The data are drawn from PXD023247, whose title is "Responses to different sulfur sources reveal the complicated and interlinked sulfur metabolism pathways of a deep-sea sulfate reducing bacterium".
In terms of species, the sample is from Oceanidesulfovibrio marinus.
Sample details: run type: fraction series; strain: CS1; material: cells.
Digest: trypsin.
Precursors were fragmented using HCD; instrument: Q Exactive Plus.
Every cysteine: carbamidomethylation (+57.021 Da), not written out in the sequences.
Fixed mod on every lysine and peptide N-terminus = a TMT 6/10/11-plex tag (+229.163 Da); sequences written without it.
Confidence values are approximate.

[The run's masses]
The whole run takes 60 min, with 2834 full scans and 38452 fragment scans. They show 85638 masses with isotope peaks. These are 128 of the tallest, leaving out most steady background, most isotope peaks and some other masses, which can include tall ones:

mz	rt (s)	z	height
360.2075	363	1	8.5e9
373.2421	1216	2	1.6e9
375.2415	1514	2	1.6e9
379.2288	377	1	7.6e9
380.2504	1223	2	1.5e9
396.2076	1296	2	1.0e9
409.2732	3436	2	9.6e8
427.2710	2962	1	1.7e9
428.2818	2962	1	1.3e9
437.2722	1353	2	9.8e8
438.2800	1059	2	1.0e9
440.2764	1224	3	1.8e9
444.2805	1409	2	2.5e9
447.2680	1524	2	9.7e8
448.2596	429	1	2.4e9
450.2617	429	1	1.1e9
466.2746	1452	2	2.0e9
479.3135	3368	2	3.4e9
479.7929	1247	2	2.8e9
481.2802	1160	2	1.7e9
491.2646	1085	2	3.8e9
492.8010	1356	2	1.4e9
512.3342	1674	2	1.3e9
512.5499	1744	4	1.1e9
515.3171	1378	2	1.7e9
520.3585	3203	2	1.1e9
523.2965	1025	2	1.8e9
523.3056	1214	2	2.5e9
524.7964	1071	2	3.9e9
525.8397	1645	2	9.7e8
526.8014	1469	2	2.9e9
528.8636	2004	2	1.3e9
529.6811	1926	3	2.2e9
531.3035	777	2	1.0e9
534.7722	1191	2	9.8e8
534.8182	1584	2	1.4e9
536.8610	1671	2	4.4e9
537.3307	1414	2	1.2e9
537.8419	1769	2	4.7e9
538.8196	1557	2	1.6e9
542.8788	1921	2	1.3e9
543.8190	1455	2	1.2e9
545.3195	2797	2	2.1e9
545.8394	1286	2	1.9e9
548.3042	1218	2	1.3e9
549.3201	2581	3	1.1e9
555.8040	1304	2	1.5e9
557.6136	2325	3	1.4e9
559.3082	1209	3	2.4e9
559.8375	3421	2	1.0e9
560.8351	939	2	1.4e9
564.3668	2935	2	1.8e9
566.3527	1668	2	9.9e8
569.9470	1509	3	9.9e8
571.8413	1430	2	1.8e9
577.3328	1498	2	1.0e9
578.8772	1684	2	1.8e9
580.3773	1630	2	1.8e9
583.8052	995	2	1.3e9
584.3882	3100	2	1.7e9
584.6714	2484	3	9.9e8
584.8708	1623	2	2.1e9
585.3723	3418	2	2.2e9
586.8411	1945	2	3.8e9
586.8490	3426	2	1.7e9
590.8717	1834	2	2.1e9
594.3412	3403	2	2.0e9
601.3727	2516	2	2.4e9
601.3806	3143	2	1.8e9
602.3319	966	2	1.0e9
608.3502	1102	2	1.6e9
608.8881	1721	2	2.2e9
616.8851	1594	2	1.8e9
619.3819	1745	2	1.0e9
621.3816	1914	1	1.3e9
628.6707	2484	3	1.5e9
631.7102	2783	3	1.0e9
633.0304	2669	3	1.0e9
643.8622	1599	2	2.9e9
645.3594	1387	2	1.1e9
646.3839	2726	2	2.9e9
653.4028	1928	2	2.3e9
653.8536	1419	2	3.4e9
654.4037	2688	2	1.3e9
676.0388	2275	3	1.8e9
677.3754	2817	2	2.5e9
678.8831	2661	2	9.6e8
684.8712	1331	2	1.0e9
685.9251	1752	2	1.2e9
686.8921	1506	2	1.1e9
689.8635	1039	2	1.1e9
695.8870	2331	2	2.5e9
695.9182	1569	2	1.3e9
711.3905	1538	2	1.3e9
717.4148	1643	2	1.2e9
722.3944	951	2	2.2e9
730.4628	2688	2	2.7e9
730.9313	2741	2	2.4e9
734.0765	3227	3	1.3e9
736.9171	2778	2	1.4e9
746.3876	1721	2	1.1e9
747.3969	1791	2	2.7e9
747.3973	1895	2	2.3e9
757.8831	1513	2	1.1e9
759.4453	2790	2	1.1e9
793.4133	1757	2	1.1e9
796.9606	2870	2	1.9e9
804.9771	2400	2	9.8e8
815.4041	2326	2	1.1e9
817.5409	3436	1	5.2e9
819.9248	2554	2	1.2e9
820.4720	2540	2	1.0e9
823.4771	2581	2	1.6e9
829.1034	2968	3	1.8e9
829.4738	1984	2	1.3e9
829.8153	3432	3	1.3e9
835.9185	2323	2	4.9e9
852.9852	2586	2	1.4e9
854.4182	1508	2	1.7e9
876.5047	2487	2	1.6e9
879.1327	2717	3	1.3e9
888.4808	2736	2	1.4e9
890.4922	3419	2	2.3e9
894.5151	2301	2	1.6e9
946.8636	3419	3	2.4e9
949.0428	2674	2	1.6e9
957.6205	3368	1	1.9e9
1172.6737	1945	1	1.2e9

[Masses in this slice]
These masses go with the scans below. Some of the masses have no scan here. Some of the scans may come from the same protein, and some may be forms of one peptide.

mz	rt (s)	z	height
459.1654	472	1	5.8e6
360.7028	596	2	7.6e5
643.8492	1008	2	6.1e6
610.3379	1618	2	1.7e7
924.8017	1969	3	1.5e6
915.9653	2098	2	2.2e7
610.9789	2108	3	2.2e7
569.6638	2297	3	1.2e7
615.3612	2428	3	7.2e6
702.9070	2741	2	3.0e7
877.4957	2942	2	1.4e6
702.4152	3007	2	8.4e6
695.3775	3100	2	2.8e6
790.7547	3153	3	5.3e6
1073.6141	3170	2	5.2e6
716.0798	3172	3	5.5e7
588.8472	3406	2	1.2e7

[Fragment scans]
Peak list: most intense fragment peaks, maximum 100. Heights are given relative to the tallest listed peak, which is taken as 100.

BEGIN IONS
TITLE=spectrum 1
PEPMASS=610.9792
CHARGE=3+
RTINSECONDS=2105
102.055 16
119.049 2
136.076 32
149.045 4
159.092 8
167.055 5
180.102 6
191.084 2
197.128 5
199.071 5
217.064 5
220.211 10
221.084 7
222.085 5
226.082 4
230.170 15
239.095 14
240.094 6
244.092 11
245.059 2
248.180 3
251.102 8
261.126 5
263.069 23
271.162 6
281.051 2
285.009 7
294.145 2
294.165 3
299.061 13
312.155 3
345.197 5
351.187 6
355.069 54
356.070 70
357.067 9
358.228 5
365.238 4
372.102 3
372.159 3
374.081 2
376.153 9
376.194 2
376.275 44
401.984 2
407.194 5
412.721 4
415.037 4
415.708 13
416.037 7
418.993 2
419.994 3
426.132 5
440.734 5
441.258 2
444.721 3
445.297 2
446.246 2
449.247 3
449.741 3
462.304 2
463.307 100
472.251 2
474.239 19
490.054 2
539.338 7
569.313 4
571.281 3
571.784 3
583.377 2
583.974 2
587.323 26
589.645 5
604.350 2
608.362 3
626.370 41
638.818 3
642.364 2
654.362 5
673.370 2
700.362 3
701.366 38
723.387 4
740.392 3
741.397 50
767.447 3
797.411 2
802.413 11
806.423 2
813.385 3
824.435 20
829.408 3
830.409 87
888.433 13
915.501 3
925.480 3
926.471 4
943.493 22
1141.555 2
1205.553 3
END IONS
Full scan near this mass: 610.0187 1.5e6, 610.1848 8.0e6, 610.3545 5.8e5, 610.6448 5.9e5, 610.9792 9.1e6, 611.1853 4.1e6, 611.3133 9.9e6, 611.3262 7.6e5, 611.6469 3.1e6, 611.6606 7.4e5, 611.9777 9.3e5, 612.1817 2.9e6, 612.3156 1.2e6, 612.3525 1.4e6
Suggested sequence: DELNELM[Oxidation]DYSK
Posterior probability: 99%
Source protein: Adenylosuccinate lyase (DQK91_02565, A0A6P1ZM09)
Peak labels: [(102.055, "immonium E"), (136.076, "immonium Y"), (226.082, "internal NE-H2O"), (230.170, "cleaved tag"), (244.092, "internal NE"), (251.102, "internal YS"), (261.126, "internal LM[Oxidation]"), (263.069, "internal M[Oxidation]D"), (345.197, "b1"), (376.153, "internal LM[Oxidation]D"), (376.275, "y1"), (412.721, "y5-CH4SO++"), (426.132, "internal M[Oxidation]DY"), (444.721, "y5++"), (445.297, "y2-H2O"), (446.246, "a2"), (463.307, "y2"), (474.239, "b2"), (569.313, "b3-H2O"), (587.323, "b3"), (589.645, "prec-CH4SO+++"), (608.362, "y3-H2O"), (626.370, "y3"), (673.370, "a4"), (701.366, "b4"), (723.387, "y4-H2O"), (741.397, "y4"), (802.413, "a5"), (813.385, "b5-NH3"), (824.435, "y5-CH4SO"), (830.409, "b5"), (888.433, "y5"), (915.501, "a6"), (925.480, "b6-H2O"), (926.471, "b6-NH3"), (943.493, "b6"), (1141.555, "b8-CH4SO"), (1205.553, "b8")]

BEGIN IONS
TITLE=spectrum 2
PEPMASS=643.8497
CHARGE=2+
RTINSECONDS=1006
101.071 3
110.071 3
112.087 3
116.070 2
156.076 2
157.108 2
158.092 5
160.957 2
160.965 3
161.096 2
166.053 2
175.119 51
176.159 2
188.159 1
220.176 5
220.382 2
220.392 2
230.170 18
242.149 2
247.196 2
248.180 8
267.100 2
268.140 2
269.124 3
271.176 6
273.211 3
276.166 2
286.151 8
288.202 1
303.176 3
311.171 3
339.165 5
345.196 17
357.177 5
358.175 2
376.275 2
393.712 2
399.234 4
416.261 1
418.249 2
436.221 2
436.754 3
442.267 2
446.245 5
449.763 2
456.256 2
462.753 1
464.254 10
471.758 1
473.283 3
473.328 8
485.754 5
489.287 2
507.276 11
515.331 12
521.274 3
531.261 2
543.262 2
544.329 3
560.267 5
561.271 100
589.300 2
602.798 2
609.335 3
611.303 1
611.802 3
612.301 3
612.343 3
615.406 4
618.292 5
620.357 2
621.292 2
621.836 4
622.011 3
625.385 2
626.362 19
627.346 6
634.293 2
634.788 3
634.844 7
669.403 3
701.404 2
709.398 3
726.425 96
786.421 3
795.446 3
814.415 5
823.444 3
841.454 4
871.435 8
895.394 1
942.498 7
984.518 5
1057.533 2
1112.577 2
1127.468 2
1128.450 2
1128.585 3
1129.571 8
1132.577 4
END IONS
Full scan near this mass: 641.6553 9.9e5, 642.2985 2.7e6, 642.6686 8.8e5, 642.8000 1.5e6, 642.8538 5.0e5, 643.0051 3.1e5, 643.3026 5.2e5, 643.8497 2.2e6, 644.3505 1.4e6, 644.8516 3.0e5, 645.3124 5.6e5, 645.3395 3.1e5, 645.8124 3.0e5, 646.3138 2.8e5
Suggested sequence: DTN[Deamidated]GPVGIQR
Posterior probability: 99%
Source protein: General secretion pathway protein GspE (DQK91_14745, A0A6P1ZEG5)
Peak labels: [(101.071, "immonium Q"), (112.087, "immonium R-NH3"), (157.108, "y1-H2O"), (158.092, "y1-NH3"), (175.119, "y1"), (230.170, "cleaved tag"), (242.149, "internal IQ"), (286.151, "y2-NH3"), (303.176, "y2"), (311.171, "internal GPVG"), (345.196, "b1"), (399.234, "y3-NH3"), (416.261, "y3"), (418.249, "a2"), (446.245, "b2"), (456.256, "y4-NH3"), (462.753, "y9-H2O++"), (471.758, "y9++"), (473.283, "y4"), (543.262, "b3-H2O"), (561.271, "b3"), (618.292, "b4"), (634.844, "prec-H2O++"), (669.403, "y6"), (709.398, "y7-NH3"), (726.425, "y7"), (786.421, "a6"), (814.415, "b6"), (841.454, "y8"), (871.435, "b7"), (942.498, "y9"), (984.518, "b8"), (1112.577, "b9")]

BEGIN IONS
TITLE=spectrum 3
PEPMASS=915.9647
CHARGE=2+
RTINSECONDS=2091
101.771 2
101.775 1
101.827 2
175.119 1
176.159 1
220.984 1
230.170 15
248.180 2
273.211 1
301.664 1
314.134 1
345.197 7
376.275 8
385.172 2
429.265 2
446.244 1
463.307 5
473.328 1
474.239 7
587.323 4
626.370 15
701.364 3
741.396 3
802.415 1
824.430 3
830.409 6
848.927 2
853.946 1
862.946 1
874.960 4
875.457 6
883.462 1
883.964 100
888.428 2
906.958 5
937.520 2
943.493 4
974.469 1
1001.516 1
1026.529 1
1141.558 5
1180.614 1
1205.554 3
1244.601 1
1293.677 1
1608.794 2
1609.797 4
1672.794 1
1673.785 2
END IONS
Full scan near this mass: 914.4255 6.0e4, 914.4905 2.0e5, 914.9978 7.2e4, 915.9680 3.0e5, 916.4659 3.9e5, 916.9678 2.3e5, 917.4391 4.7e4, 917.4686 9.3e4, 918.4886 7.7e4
The same neutral mass as scan 1, in a different charge state and at about the same time. Shared peaks include that scan's b5, b6, b8, y1, y2, y3, y4 and y5.
Suggested sequence: DELNELM[Oxidation]DYSK
Posterior probability: 99%
Source protein: Adenylosuccinate lyase (DQK91_02565, A0A6P1ZM09)
Peak labels: [(230.170, "cleaved tag"), (345.197, "b1"), (376.275, "y1"), (446.244, "a2"), (463.307, "y2"), (474.239, "b2"), (587.323, "b3"), (626.370, "y3"), (701.364, "b4"), (741.396, "y4"), (802.415, "a5"), (824.430, "y5-CH4SO"), (830.409, "b5"), (883.964, "prec-CH4SO++"), (888.428, "y5"), (906.958, "prec-H2O++"), (937.520, "y6-CH4SO"), (943.493, "b6"), (1001.516, "y6"), (1026.529, "b7-CH4SO"), (1141.558, "b8-CH4SO"), (1205.554, "b8"), (1244.601, "y8")]

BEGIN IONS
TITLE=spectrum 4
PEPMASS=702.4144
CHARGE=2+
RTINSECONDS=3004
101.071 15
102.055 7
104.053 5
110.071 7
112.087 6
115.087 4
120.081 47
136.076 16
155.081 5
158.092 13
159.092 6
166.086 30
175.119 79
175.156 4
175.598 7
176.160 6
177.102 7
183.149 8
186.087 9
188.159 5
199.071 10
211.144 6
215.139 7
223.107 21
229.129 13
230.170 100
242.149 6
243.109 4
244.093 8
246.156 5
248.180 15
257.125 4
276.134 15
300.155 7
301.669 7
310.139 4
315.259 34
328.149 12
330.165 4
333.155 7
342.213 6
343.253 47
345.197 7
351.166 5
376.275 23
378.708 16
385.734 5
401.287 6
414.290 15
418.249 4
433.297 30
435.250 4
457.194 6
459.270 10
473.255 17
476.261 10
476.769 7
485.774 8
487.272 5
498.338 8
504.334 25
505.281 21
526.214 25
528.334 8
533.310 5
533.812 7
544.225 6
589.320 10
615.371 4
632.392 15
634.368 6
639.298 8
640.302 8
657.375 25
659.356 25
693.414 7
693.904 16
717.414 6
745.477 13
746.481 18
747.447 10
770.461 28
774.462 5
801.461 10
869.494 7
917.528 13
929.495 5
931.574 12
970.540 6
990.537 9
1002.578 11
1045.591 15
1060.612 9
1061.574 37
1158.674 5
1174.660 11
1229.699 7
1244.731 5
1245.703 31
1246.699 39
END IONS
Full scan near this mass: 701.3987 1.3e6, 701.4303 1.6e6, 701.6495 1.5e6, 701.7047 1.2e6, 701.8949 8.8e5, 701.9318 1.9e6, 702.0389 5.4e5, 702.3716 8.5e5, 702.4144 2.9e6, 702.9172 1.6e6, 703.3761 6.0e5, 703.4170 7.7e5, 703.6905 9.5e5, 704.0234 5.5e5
Suggested sequence: IANEIFQLAR
Posterior probability: 99%
Source protein: Adenylosuccinate lyase (DQK91_02565, A0A6P1ZM09)
Peak labels: [(101.071, "immonium Q"), (102.055, "immonium E"), (112.087, "immonium R-NH3"), (120.081, "immonium F"), (158.092, "y1-NH3"), (175.119, "y1"), (229.129, "y2-NH3"), (230.170, "cleaved tag"), (246.156, "y2"), (315.259, "a1"), (342.213, "y3-NH3"), (343.253, "b1"), (414.290, "b2"), (528.334, "b3"), (634.368, "y5"), (657.375, "b4"), (693.414, "prec-H2O++"), (693.904, "prec-NH3++"), (747.447, "y6"), (770.461, "b5"), (917.528, "b6"), (990.537, "y8"), (1045.591, "b7"), (1061.574, "y9"), (1158.674, "b8"), (1229.699, "b9")]

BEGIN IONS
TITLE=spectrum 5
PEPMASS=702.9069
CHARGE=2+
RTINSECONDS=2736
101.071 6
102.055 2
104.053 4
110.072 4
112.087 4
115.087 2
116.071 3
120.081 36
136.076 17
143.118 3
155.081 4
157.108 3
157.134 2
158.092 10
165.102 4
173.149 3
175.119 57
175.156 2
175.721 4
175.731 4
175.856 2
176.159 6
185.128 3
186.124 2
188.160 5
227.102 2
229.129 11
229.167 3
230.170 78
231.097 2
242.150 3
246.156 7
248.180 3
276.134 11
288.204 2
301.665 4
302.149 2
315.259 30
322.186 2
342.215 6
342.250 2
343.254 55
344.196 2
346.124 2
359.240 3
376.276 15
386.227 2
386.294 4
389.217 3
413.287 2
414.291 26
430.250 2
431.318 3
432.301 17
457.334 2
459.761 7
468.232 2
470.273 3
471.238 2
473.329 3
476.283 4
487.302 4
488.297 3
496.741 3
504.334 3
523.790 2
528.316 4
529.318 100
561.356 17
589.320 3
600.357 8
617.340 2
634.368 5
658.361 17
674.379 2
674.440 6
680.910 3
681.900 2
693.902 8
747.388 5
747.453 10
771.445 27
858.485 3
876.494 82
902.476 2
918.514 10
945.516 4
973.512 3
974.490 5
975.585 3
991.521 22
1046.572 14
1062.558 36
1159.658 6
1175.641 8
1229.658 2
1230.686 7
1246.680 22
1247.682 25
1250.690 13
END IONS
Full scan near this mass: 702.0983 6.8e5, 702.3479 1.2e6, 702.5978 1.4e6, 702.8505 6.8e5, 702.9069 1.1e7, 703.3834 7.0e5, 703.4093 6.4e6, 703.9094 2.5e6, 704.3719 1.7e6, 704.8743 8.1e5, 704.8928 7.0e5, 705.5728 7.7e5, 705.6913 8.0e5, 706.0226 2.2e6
Relative to scan 4, this peptide measures about 0.98 Da heavier. The peaks in common include scan 4's b1, b2, y1, y2, y5 and y6. Shifted by that mass: scan 4's b3 to 529.318, b4 to 658.361, b5 to 771.445, b6 to 918.514, b7 to 1046.572.
Suggested sequence: IAN[Deamidated]EIFQLAR
Posterior probability: 99%
Source protein: Adenylosuccinate lyase (DQK91_02565, A0A6P1ZM09)
Peak labels: [(101.071, "immonium Q"), (102.055, "immonium E"), (112.087, "immonium R-NH3"), (120.081, "immonium F"), (157.108, "y1-H2O"), (157.134, "internal LA-CO"), (158.092, "y1-NH3"), (175.119, "y1"), (185.128, "internal LA"), (229.129, "y2-NH3"), (230.170, "cleaved tag"), (242.150, "internal QL"), (246.156, "y2"), (276.134, "internal FQ"), (315.259, "a1"), (342.215, "y3-NH3"), (343.254, "b1"), (359.240, "y3"), (386.294, "a2"), (389.217, "internal IFQ"), (414.291, "b2"), (470.273, "y4-NH3"), (487.302, "y4"), (529.318, "b3"), (617.340, "y5-NH3"), (634.368, "y5"), (658.361, "b4"), (693.902, "prec-H2O++"), (747.453, "y6"), (771.445, "b5"), (858.485, "y7-H2O"), (876.494, "y7"), (918.514, "b6"), (973.512, "y8-H2O"), (974.490, "y8-NH3"), (991.521, "y8"), (1046.572, "b7"), (1062.558, "y9"), (1159.658, "b8"), (1230.686, "b9")]

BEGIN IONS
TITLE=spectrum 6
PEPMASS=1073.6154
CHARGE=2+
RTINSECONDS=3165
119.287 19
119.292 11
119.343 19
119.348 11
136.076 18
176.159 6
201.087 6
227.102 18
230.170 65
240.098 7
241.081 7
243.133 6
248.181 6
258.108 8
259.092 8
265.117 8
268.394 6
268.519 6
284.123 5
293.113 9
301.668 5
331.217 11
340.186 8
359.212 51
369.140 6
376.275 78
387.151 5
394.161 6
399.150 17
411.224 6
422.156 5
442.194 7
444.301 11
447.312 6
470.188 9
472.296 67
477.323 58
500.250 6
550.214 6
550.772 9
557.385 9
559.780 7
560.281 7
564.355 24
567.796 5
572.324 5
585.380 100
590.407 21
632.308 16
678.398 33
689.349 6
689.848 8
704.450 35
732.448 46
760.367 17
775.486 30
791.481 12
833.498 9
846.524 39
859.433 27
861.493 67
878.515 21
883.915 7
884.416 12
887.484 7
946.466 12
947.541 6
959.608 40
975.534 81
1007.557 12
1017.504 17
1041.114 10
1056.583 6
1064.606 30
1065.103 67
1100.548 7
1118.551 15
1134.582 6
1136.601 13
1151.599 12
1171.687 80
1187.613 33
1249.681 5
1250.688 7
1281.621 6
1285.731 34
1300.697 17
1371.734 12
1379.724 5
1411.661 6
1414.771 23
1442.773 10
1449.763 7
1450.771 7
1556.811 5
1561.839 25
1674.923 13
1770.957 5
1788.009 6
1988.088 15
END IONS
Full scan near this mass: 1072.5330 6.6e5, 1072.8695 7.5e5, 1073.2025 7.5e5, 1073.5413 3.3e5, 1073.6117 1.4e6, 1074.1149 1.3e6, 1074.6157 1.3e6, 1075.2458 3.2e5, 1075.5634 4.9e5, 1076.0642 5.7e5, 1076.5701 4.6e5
Suggested sequence: ELLFENPDIAANLTK
Posterior probability: 99%
Source protein: Adenylosuccinate lyase (DQK91_02565, A0A6P1ZM09)
Peak labels: [(230.170, "cleaved tag"), (331.217, "a1"), (359.212, "b1"), (376.275, "y1"), (444.301, "a2"), (472.296, "b2"), (477.323, "y2"), (557.385, "a3"), (585.380, "b3"), (590.407, "y3"), (704.450, "y4"), (732.448, "b4"), (775.486, "y5"), (833.498, "a5"), (846.524, "y6"), (861.493, "b5"), (947.541, "a6"), (959.608, "y7"), (975.534, "b6"), (1064.606, "prec-H2O++"), (1065.103, "prec-NH3++"), (1171.687, "y9"), (1187.613, "b8"), (1285.731, "y10"), (1300.697, "b9"), (1371.734, "b10"), (1414.771, "y11"), (1442.773, "b11"), (1556.811, "b12"), (1561.839, "y12"), (1674.923, "y13"), (1770.957, "b14"), (1788.009, "y14")]

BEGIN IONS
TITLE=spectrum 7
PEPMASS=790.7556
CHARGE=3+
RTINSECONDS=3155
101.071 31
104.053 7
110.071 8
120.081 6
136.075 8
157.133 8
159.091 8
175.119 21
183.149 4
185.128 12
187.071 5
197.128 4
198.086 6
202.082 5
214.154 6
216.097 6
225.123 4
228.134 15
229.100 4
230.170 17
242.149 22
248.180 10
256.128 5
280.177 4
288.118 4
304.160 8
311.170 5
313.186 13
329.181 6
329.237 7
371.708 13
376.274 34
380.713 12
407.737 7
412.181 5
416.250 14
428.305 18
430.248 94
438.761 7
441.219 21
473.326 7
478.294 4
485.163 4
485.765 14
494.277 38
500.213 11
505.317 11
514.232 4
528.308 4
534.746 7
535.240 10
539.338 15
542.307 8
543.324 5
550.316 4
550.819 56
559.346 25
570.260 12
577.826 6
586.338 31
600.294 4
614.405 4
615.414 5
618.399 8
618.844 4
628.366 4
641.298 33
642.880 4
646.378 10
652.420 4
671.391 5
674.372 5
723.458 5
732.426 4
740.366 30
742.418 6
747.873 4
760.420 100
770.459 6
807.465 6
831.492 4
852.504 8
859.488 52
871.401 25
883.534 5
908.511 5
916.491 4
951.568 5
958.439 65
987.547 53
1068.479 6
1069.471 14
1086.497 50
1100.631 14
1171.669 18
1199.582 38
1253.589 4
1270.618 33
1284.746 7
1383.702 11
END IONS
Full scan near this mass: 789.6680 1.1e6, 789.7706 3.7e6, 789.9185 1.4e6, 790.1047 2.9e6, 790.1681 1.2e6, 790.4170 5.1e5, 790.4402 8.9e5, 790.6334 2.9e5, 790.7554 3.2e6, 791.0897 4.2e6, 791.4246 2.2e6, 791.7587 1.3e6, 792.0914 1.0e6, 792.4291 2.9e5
Suggested sequence: VVMSNVQLALQSMVAEHER
Posterior probability: 99%
Source protein: Adenylosuccinate lyase (DQK91_02565, A0A6P1ZM09)
Peak labels: [(101.071, "immonium Q"), (104.053, "immonium M"), (110.071, "immonium H"), (157.133, "internal LA-CO"), (175.119, "y1"), (185.128, "internal LA"), (198.086, "internal QS-H2O"), (202.082, "internal SN"), (214.154, "internal QL-CO"), (216.097, "internal QS"), (228.134, "internal VQ"), (230.170, "cleaved tag"), (242.149, "internal QL"), (304.160, "y2"), (311.170, "internal LQS-H2O"), (313.186, "internal QLA"), (329.181, "internal LQS"), (329.237, "b1"), (428.305, "b2"), (441.219, "y3"), (534.746, "y9-H2O++"), (535.240, "y9-NH3++"), (559.346, "b3"), (570.260, "y4"), (600.294, "y10++"), (628.366, "b4-H2O"), (641.298, "y5"), (646.378, "b4"), (732.426, "a5"), (740.366, "y6"), (747.873, "y13-NH3++"), (760.420, "b5"), (831.492, "a6"), (859.488, "b6"), (871.401, "y7"), (958.439, "y8"), (987.547, "b7"), (1068.479, "y9-H2O"), (1069.471, "y9-NH3"), (1086.497, "y9"), (1100.631, "b8"), (1171.669, "b9"), (1199.582, "y10"), (1253.589, "y11-NH3"), (1270.618, "y11"), (1284.746, "b10"), (1383.702, "y12")]

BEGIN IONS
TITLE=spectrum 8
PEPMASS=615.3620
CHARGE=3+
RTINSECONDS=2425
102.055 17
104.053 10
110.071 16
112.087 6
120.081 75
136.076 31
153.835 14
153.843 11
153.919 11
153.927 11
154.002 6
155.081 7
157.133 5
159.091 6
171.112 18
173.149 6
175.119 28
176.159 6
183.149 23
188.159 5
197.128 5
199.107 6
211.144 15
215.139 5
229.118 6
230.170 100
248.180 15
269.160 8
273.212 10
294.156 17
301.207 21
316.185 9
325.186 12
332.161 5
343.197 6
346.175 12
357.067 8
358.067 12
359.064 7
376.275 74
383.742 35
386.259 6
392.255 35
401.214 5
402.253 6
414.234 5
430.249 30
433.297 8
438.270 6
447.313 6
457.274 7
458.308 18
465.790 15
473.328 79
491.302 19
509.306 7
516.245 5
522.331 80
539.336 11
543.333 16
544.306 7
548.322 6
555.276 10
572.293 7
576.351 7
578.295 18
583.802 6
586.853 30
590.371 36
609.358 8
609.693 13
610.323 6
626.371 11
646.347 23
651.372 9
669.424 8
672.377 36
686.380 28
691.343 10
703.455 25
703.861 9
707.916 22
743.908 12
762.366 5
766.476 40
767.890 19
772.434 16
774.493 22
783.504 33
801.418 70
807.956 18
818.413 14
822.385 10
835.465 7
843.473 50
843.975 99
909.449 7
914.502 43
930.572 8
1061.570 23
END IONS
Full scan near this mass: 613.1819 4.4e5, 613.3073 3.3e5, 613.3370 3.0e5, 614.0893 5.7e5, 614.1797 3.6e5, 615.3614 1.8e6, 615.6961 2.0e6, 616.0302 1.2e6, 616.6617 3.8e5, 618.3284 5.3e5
Suggested sequence: AEIEELFPGRPK
Posterior probability: 99%
Source protein: General secretion pathway protein GspE (DQK91_14745, A0A6P1ZEG5)
Peak labels: [(102.055, "immonium E"), (112.087, "immonium R-NH3"), (120.081, "immonium F"), (155.081, "internal PG"), (230.170, "cleaved tag"), (273.212, "a1"), (301.207, "b1"), (376.275, "y1"), (383.742, "y5-NH3++"), (392.255, "y5++"), (402.253, "a2"), (430.249, "b2"), (457.274, "y6-NH3++"), (465.790, "y6++"), (473.328, "y2"), (522.331, "y7++"), (543.333, "b3"), (586.853, "y8++"), (609.358, "prec-H2O+++"), (609.693, "prec-H2O+++ M+1"), (651.372, "y9++"), (669.424, "y4-NH3"), (672.377, "b4"), (686.380, "b10++"), (707.916, "y10++"), (766.476, "y5-NH3"), (772.434, "y11++"), (783.504, "y5"), (801.418, "b5"), (914.502, "b6"), (930.572, "y6"), (1061.570, "b7")]

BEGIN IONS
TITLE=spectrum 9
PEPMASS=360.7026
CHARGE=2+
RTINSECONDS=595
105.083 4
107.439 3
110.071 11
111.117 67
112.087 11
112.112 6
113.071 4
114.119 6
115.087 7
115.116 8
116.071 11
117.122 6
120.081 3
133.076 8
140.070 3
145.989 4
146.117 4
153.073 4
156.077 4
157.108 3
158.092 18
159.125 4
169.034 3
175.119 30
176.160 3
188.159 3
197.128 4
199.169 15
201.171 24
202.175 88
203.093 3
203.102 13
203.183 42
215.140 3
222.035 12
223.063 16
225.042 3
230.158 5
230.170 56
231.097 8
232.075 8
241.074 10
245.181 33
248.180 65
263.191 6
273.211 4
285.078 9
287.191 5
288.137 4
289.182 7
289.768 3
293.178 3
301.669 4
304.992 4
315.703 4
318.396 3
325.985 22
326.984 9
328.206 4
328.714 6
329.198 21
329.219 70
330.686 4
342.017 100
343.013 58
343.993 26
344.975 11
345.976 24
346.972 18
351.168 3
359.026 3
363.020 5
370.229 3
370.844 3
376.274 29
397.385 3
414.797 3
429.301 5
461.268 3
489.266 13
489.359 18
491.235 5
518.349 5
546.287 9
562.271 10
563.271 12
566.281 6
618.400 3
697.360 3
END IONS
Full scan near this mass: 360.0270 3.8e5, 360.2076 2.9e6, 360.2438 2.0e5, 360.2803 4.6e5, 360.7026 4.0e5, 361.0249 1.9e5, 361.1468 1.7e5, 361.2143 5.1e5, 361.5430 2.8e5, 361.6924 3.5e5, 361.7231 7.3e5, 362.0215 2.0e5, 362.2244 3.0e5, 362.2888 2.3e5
Suggested sequence: none found

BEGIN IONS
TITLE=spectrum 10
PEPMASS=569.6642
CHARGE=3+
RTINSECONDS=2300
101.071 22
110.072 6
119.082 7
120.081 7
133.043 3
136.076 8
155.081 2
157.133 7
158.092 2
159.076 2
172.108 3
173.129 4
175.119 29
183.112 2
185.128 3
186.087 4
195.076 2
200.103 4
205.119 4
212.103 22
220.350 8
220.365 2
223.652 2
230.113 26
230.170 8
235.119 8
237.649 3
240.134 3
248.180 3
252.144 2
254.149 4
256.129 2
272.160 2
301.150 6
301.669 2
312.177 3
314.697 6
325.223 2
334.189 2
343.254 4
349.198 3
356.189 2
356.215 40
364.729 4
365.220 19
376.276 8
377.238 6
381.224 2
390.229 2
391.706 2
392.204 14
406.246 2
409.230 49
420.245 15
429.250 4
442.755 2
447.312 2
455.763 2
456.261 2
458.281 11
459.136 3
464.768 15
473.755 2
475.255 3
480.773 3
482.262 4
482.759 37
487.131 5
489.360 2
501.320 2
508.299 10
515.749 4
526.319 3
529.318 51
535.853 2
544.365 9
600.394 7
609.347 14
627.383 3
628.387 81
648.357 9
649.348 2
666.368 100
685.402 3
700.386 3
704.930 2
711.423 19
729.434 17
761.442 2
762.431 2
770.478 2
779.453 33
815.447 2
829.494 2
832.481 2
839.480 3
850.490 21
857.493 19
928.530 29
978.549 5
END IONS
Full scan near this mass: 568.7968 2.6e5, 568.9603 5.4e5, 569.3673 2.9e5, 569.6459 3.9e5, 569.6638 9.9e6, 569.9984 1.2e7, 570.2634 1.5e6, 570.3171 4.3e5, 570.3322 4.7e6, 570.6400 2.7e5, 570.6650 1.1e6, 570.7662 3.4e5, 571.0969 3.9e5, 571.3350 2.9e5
Suggested sequence: LDAVTQAIGTVPHR
Posterior probability: 99%
Source protein: ABC transporter substrate-binding protein (E8L03_07745, A0ABX6NGJ1)
Peak labels: [(101.071, "immonium Q"), (110.072, "immonium H"), (157.133, "internal AI-CO"), (158.092, "y1-NH3"), (159.076, "internal GT"), (172.108, "internal QA-CO"), (175.119, "y1"), (185.128, "internal AI"), (200.103, "internal QA"), (205.119, "y3++"), (212.103, "internal TQ-H2O"), (230.113, "internal TQ"), (230.170, "cleaved tag"), (235.119, "internal PH"), (254.149, "internal AVT-H2O"), (272.160, "internal AVT"), (301.150, "internal TQA"), (312.177, "y2"), (334.189, "internal VPH"), (343.254, "b1"), (381.224, "y7-H2O++"), (390.229, "y7++"), (392.204, "y3-NH3"), (409.230, "y3"), (458.281, "b2"), (480.773, "y9-H2O++"), (501.320, "a3"), (508.299, "y4"), (529.318, "b3"), (600.394, "a4"), (609.347, "y5"), (628.387, "b4"), (648.357, "y6-H2O"), (649.348, "y6-NH3"), (666.368, "y6"), (711.423, "b5-H2O"), (729.434, "b5"), (761.442, "y7-H2O"), (762.431, "y7-NH3"), (779.453, "y7"), (829.494, "a6"), (832.481, "y8-H2O"), (839.480, "b6-H2O"), (850.490, "y8"), (857.493, "b6"), (928.530, "b7"), (978.549, "y9")]

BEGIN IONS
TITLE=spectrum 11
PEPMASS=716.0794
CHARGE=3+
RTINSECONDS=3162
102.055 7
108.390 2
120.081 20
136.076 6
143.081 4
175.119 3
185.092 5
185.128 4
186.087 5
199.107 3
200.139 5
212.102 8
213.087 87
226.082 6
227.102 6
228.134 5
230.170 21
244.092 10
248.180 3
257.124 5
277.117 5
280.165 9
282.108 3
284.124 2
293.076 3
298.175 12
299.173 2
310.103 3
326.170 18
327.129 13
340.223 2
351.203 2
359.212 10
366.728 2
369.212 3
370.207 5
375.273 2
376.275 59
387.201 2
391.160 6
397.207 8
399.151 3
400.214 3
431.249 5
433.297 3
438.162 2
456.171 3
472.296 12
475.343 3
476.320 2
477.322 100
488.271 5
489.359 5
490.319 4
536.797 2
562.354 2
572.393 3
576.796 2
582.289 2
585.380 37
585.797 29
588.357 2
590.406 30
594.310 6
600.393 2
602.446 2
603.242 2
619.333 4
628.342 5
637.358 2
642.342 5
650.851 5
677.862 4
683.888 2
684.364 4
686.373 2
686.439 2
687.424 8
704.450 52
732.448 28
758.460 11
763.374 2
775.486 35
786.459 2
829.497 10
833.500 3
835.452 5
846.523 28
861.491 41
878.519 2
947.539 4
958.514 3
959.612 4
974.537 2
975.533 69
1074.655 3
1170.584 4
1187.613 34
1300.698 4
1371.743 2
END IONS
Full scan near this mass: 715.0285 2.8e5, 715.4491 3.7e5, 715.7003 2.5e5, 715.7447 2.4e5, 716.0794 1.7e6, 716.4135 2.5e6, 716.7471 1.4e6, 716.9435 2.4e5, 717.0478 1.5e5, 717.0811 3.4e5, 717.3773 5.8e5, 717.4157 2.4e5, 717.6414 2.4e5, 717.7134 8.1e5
The same neutral mass as scan 6, in a different charge state and at about the same time. The peaks in common include that scan's b10, y1, y2, y3, y4, y5, y6 and y7.
Suggested sequence: ELLFENPDIAANLTK
Posterior probability: 99%
Source protein: Adenylosuccinate lyase (DQK91_02565, A0A6P1ZM09)
Peak labels: [(102.055, "immonium E"), (120.081, "immonium F"), (143.081, "internal AA"), (185.092, "internal PD-CO"), (185.128, "internal IA"), (186.087, "internal AN"), (200.139, "internal NL-CO"), (212.102, "internal NP"), (213.087, "internal PD"), (226.082, "internal EN-H2O"), (228.134, "internal NL"), (230.170, "cleaved tag"), (244.092, "internal EN"), (257.124, "internal AAN"), (277.117, "internal FE"), (299.173, "internal ANL"), (326.170, "internal PDI"), (327.129, "internal NPD"), (359.212, "b1"), (370.207, "internal IAAN"), (376.275, "y1"), (391.160, "internal FEN"), (397.207, "internal PDIA"), (456.171, "internal ENPD"), (472.296, "b2"), (477.322, "y2"), (572.393, "y3-H2O"), (582.289, "internal PDIAAN"), (585.380, "b3"), (590.406, "y3"), (686.439, "y4-H2O"), (687.424, "y4-NH3"), (704.450, "y4"), (732.448, "b4"), (758.460, "y5-NH3"), (775.486, "y5"), (829.497, "y6-NH3"), (833.500, "a5"), (846.523, "y6"), (861.491, "b5"), (947.539, "a6"), (958.514, "b6-NH3"), (959.612, "y7"), (975.533, "b6"), (1170.584, "b8-NH3"), (1187.613, "b8"), (1300.698, "b9"), (1371.743, "b10")]

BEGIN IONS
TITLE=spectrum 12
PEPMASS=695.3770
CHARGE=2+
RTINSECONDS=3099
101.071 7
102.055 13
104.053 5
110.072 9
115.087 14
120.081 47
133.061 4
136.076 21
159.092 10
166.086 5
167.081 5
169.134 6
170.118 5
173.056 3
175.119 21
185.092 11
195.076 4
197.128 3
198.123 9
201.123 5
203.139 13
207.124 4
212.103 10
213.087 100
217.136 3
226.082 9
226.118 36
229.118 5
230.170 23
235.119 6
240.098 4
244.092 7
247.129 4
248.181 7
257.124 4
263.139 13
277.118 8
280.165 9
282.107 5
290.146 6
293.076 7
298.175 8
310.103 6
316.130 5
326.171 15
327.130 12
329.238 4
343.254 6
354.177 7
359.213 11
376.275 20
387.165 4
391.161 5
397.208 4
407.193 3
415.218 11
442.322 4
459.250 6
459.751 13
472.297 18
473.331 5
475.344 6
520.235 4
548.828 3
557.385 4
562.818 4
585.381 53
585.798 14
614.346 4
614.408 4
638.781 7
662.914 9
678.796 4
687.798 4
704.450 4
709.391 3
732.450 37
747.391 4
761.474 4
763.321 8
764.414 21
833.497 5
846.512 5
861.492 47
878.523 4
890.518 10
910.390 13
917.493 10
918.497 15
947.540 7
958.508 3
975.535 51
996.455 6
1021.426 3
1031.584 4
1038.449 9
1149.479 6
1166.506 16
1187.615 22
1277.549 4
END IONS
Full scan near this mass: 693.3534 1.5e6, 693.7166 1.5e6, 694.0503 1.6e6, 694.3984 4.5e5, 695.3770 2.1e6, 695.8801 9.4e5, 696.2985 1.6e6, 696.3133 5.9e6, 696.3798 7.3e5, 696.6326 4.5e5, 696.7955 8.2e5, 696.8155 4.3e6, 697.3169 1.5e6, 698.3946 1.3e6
Relative to scan 6, the neutral mass is about 756.48 Da lighter. Recurring here: scan 6's b1, b2, b3, b4, b5, b6 and b8. Shifted by that mass: that scan's y9 to 415.218 (y4 here).
Suggested sequence: ELLFENPDIA
Posterior probability: 99%
Source protein: Adenylosuccinate lyase (DQK91_02565, A0A6P1ZM09)
Peak labels: [(102.055, "immonium E"), (120.081, "immonium F"), (203.139, "y2"), (230.170, "cleaved tag"), (326.171, "internal PDI"), (327.130, "internal NPD"), (359.213, "b1"), (391.161, "internal FEN"), (397.208, "y4-H2O"), (415.218, "y4"), (472.297, "b2"), (557.385, "a3"), (585.381, "b3"), (704.450, "a4"), (732.450, "b4"), (833.497, "a5"), (861.492, "b5"), (947.540, "a6"), (958.508, "b6-NH3"), (975.535, "b6"), (1187.615, "b8")]

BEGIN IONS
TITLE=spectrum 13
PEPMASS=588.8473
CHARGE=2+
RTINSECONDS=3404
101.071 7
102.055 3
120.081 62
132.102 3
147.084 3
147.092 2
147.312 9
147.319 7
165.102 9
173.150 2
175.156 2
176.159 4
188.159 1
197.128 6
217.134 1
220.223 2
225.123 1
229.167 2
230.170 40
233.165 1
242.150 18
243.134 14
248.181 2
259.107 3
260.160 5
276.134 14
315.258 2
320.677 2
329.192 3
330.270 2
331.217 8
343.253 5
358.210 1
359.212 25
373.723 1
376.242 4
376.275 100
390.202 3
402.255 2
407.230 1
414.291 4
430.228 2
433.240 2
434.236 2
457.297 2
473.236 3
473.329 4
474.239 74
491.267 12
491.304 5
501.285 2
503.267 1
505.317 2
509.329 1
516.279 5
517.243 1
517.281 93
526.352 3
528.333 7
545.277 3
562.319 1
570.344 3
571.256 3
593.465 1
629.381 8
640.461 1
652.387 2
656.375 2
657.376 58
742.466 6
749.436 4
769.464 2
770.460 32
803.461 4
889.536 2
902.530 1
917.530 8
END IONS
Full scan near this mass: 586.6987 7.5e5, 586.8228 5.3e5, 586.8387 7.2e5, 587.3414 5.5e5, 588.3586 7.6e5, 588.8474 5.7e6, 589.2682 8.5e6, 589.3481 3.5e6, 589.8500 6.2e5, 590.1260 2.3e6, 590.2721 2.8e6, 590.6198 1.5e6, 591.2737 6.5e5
Relative to scan 4, the neutral mass is about 227.13 Da lighter. Recurring here: scan 4's b1, b2, b3, b4, b5 and b6. Moved by the same mass: that scan's y5 to 407.230 (y3 here).
Suggested sequence: IANEIFQL
Posterior probability: 99%
Source protein: Adenylosuccinate lyase (DQK91_02565, A0A6P1ZM09)
Peak labels: [(101.071, "immonium Q"), (102.055, "immonium E"), (120.081, "immonium F"), (132.102, "y1"), (230.170, "cleaved tag"), (242.150, "y2-H2O"), (243.134, "y2-NH3"), (260.160, "y2"), (315.258, "a1"), (343.253, "b1"), (390.202, "y3-NH3"), (407.230, "y3"), (414.291, "b2"), (528.333, "b3"), (629.381, "a4"), (657.376, "b4"), (742.466, "a5"), (770.460, "b5"), (889.536, "a6"), (917.530, "b6")]

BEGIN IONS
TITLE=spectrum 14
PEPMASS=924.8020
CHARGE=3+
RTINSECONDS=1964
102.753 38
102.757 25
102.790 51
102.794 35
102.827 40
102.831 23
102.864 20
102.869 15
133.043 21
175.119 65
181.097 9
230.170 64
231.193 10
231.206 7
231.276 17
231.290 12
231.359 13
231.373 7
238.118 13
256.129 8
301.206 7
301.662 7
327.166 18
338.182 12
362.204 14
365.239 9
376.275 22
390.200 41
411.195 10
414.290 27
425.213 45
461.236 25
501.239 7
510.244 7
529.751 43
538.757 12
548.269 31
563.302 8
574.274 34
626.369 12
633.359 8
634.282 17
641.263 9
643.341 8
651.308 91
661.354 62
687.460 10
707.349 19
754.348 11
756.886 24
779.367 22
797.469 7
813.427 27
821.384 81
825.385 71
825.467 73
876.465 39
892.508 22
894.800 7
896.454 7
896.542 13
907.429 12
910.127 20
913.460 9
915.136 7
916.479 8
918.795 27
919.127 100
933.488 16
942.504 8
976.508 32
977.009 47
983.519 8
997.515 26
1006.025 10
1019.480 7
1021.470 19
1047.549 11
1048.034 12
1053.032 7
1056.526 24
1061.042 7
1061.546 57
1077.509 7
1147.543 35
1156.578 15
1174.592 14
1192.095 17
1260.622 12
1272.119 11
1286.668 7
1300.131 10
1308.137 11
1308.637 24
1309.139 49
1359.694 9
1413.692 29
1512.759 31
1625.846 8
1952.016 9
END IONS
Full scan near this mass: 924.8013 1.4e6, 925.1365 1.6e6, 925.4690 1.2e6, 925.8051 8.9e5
Suggested sequence: unassigned

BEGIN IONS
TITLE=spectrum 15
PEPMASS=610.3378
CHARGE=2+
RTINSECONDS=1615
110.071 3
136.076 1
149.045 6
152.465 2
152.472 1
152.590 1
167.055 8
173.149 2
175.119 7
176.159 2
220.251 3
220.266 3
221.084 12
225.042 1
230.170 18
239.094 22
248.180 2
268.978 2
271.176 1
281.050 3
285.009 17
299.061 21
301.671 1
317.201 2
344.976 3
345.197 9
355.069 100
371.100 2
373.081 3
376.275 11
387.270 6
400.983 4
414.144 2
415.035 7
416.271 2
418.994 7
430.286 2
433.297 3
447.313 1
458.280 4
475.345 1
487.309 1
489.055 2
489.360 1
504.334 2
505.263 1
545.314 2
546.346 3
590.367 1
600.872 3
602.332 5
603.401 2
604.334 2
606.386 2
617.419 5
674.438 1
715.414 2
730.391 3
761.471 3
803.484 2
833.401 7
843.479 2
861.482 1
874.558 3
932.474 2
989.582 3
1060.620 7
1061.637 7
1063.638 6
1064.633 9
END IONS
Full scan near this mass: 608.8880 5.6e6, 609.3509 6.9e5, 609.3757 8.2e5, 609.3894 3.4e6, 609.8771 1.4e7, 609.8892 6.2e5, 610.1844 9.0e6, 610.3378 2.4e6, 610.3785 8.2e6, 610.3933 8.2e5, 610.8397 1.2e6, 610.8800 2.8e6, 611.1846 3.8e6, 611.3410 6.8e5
Suggested sequence: GSMVNDVIR
Posterior probability: 90%
Source protein: ABC transporter substrate-binding protein (E8L03_07745, A0ABX6NGJ1)
Peak labels: [(175.119, "y1"), (230.170, "cleaved tag"), (271.176, "y2-NH3"), (387.270, "y3"), (505.263, "b3"), (604.334, "b4"), (715.414, "y6"), (833.401, "b6"), (932.474, "b7")]
Apparently also in the isolation window: DISANIK, charge 2, m/z 609.88; its peaks: y1 376.275, b2 458.280, y2 489.360, b3 545.314, y3 603.401, y4 674.438, b5 730.391, y5 761.471, b6 843.479, y6 874.558

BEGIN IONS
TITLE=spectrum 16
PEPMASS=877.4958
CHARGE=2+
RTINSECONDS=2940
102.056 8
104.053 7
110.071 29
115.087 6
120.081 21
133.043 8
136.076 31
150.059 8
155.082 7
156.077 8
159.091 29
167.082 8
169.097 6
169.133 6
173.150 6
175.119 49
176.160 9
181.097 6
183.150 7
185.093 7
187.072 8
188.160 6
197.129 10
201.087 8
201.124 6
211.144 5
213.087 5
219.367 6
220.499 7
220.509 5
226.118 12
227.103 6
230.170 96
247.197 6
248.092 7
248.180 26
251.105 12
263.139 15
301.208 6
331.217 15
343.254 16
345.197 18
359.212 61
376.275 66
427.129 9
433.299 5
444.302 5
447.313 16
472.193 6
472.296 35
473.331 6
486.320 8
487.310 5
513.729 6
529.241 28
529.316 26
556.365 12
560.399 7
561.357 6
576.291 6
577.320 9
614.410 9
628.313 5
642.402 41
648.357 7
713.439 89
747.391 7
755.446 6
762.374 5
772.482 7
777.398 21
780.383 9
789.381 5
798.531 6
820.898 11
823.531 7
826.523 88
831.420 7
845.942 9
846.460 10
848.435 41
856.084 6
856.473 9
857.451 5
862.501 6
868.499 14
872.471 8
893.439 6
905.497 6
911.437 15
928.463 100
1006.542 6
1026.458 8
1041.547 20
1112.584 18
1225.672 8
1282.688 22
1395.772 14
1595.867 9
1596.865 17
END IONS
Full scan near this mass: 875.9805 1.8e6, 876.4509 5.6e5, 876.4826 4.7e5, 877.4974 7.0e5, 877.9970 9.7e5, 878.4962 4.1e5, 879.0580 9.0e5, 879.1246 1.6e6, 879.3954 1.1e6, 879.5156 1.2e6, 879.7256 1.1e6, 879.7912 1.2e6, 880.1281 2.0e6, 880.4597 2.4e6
Suggested sequence: ELGLALPPTGWGSAR
Posterior probability: 99%
Source protein: Adenylosuccinate lyase (DQK91_02565, A0A6P1ZM09)
Peak labels: [(102.056, "immonium E"), (159.091, "immonium W"), (175.119, "y1"), (183.150, "internal LP-CO"), (211.144, "internal LP"), (230.170, "cleaved tag"), (331.217, "a1"), (359.212, "b1"), (444.302, "a2"), (472.296, "b2"), (529.316, "b3"), (576.291, "y5"), (614.410, "a4"), (642.402, "b4"), (713.439, "b5"), (798.531, "a6"), (826.523, "b6"), (911.437, "y9-NH3"), (928.463, "y9"), (1041.547, "y10"), (1112.584, "y11"), (1225.672, "y12"), (1282.688, "y13"), (1395.772, "y14")]

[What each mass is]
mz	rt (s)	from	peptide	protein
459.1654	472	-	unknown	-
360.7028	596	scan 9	unknown	-
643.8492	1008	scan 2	DTN[Deamidated]GPVGIQR	General secretion pathway protein GspE (A0A6P1ZEG5)
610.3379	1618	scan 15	GSMVNDVIR	ABC transporter substrate-binding protein (A0ABX6NGJ1)
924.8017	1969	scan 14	unknown	-
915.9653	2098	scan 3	DELNELM[Oxidation]DYSK	Adenylosuccinate lyase (A0A6P1ZM09)
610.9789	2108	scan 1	DELNELM[Oxidation]DYSK	Adenylosuccinate lyase (A0A6P1ZM09)
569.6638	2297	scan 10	LDAVTQAIGTVPHR	ABC transporter substrate-binding protein (A0ABX6NGJ1)
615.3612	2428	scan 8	AEIEELFPGRPK	General secretion pathway protein GspE (A0A6P1ZEG5)
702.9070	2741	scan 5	IAN[Deamidated]EIFQLAR	Adenylosuccinate lyase (A0A6P1ZM09)
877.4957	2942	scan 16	ELGLALPPTGWGSAR	Adenylosuccinate lyase (A0A6P1ZM09)
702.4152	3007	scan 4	IANEIFQLAR	Adenylosuccinate lyase (A0A6P1ZM09)
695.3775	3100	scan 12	ELLFENPDIA	Adenylosuccinate lyase (A0A6P1ZM09)
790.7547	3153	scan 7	VVMSNVQLALQSMVAEHER	Adenylosuccinate lyase (A0A6P1ZM09)
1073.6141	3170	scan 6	ELLFENPDIAANLTK	Adenylosuccinate lyase (A0A6P1ZM09)
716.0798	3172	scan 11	ELLFENPDIAANLTK	Adenylosuccinate lyase (A0A6P1ZM09)
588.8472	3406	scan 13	IANEIFQL	Adenylosuccinate lyase (A0A6P1ZM09)

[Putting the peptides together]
- Scans 1, 3, 4, 5, 6, 7, 11, 12, 13 and 16: 7 peptides of Adenylosuccinate lyase (DQK91_02565, A0A6P1ZM09). These scans cover residues 217-231, 251-260, 298-316 and 406-431 of its 460 residues.
- Scans 2 and 8: 2 peptides of General secretion pathway protein GspE (DQK91_14745, A0A6P1ZEG5). These scans cover residues 61-72 and 93-102 of its 350 residues.
- Scans 10 and 15: 2 peptides of ABC transporter substrate-binding protein (E8L03_07745, A0ABX6NGJ1). These scans cover residues 164-177 and 195-203 of its 302 residues.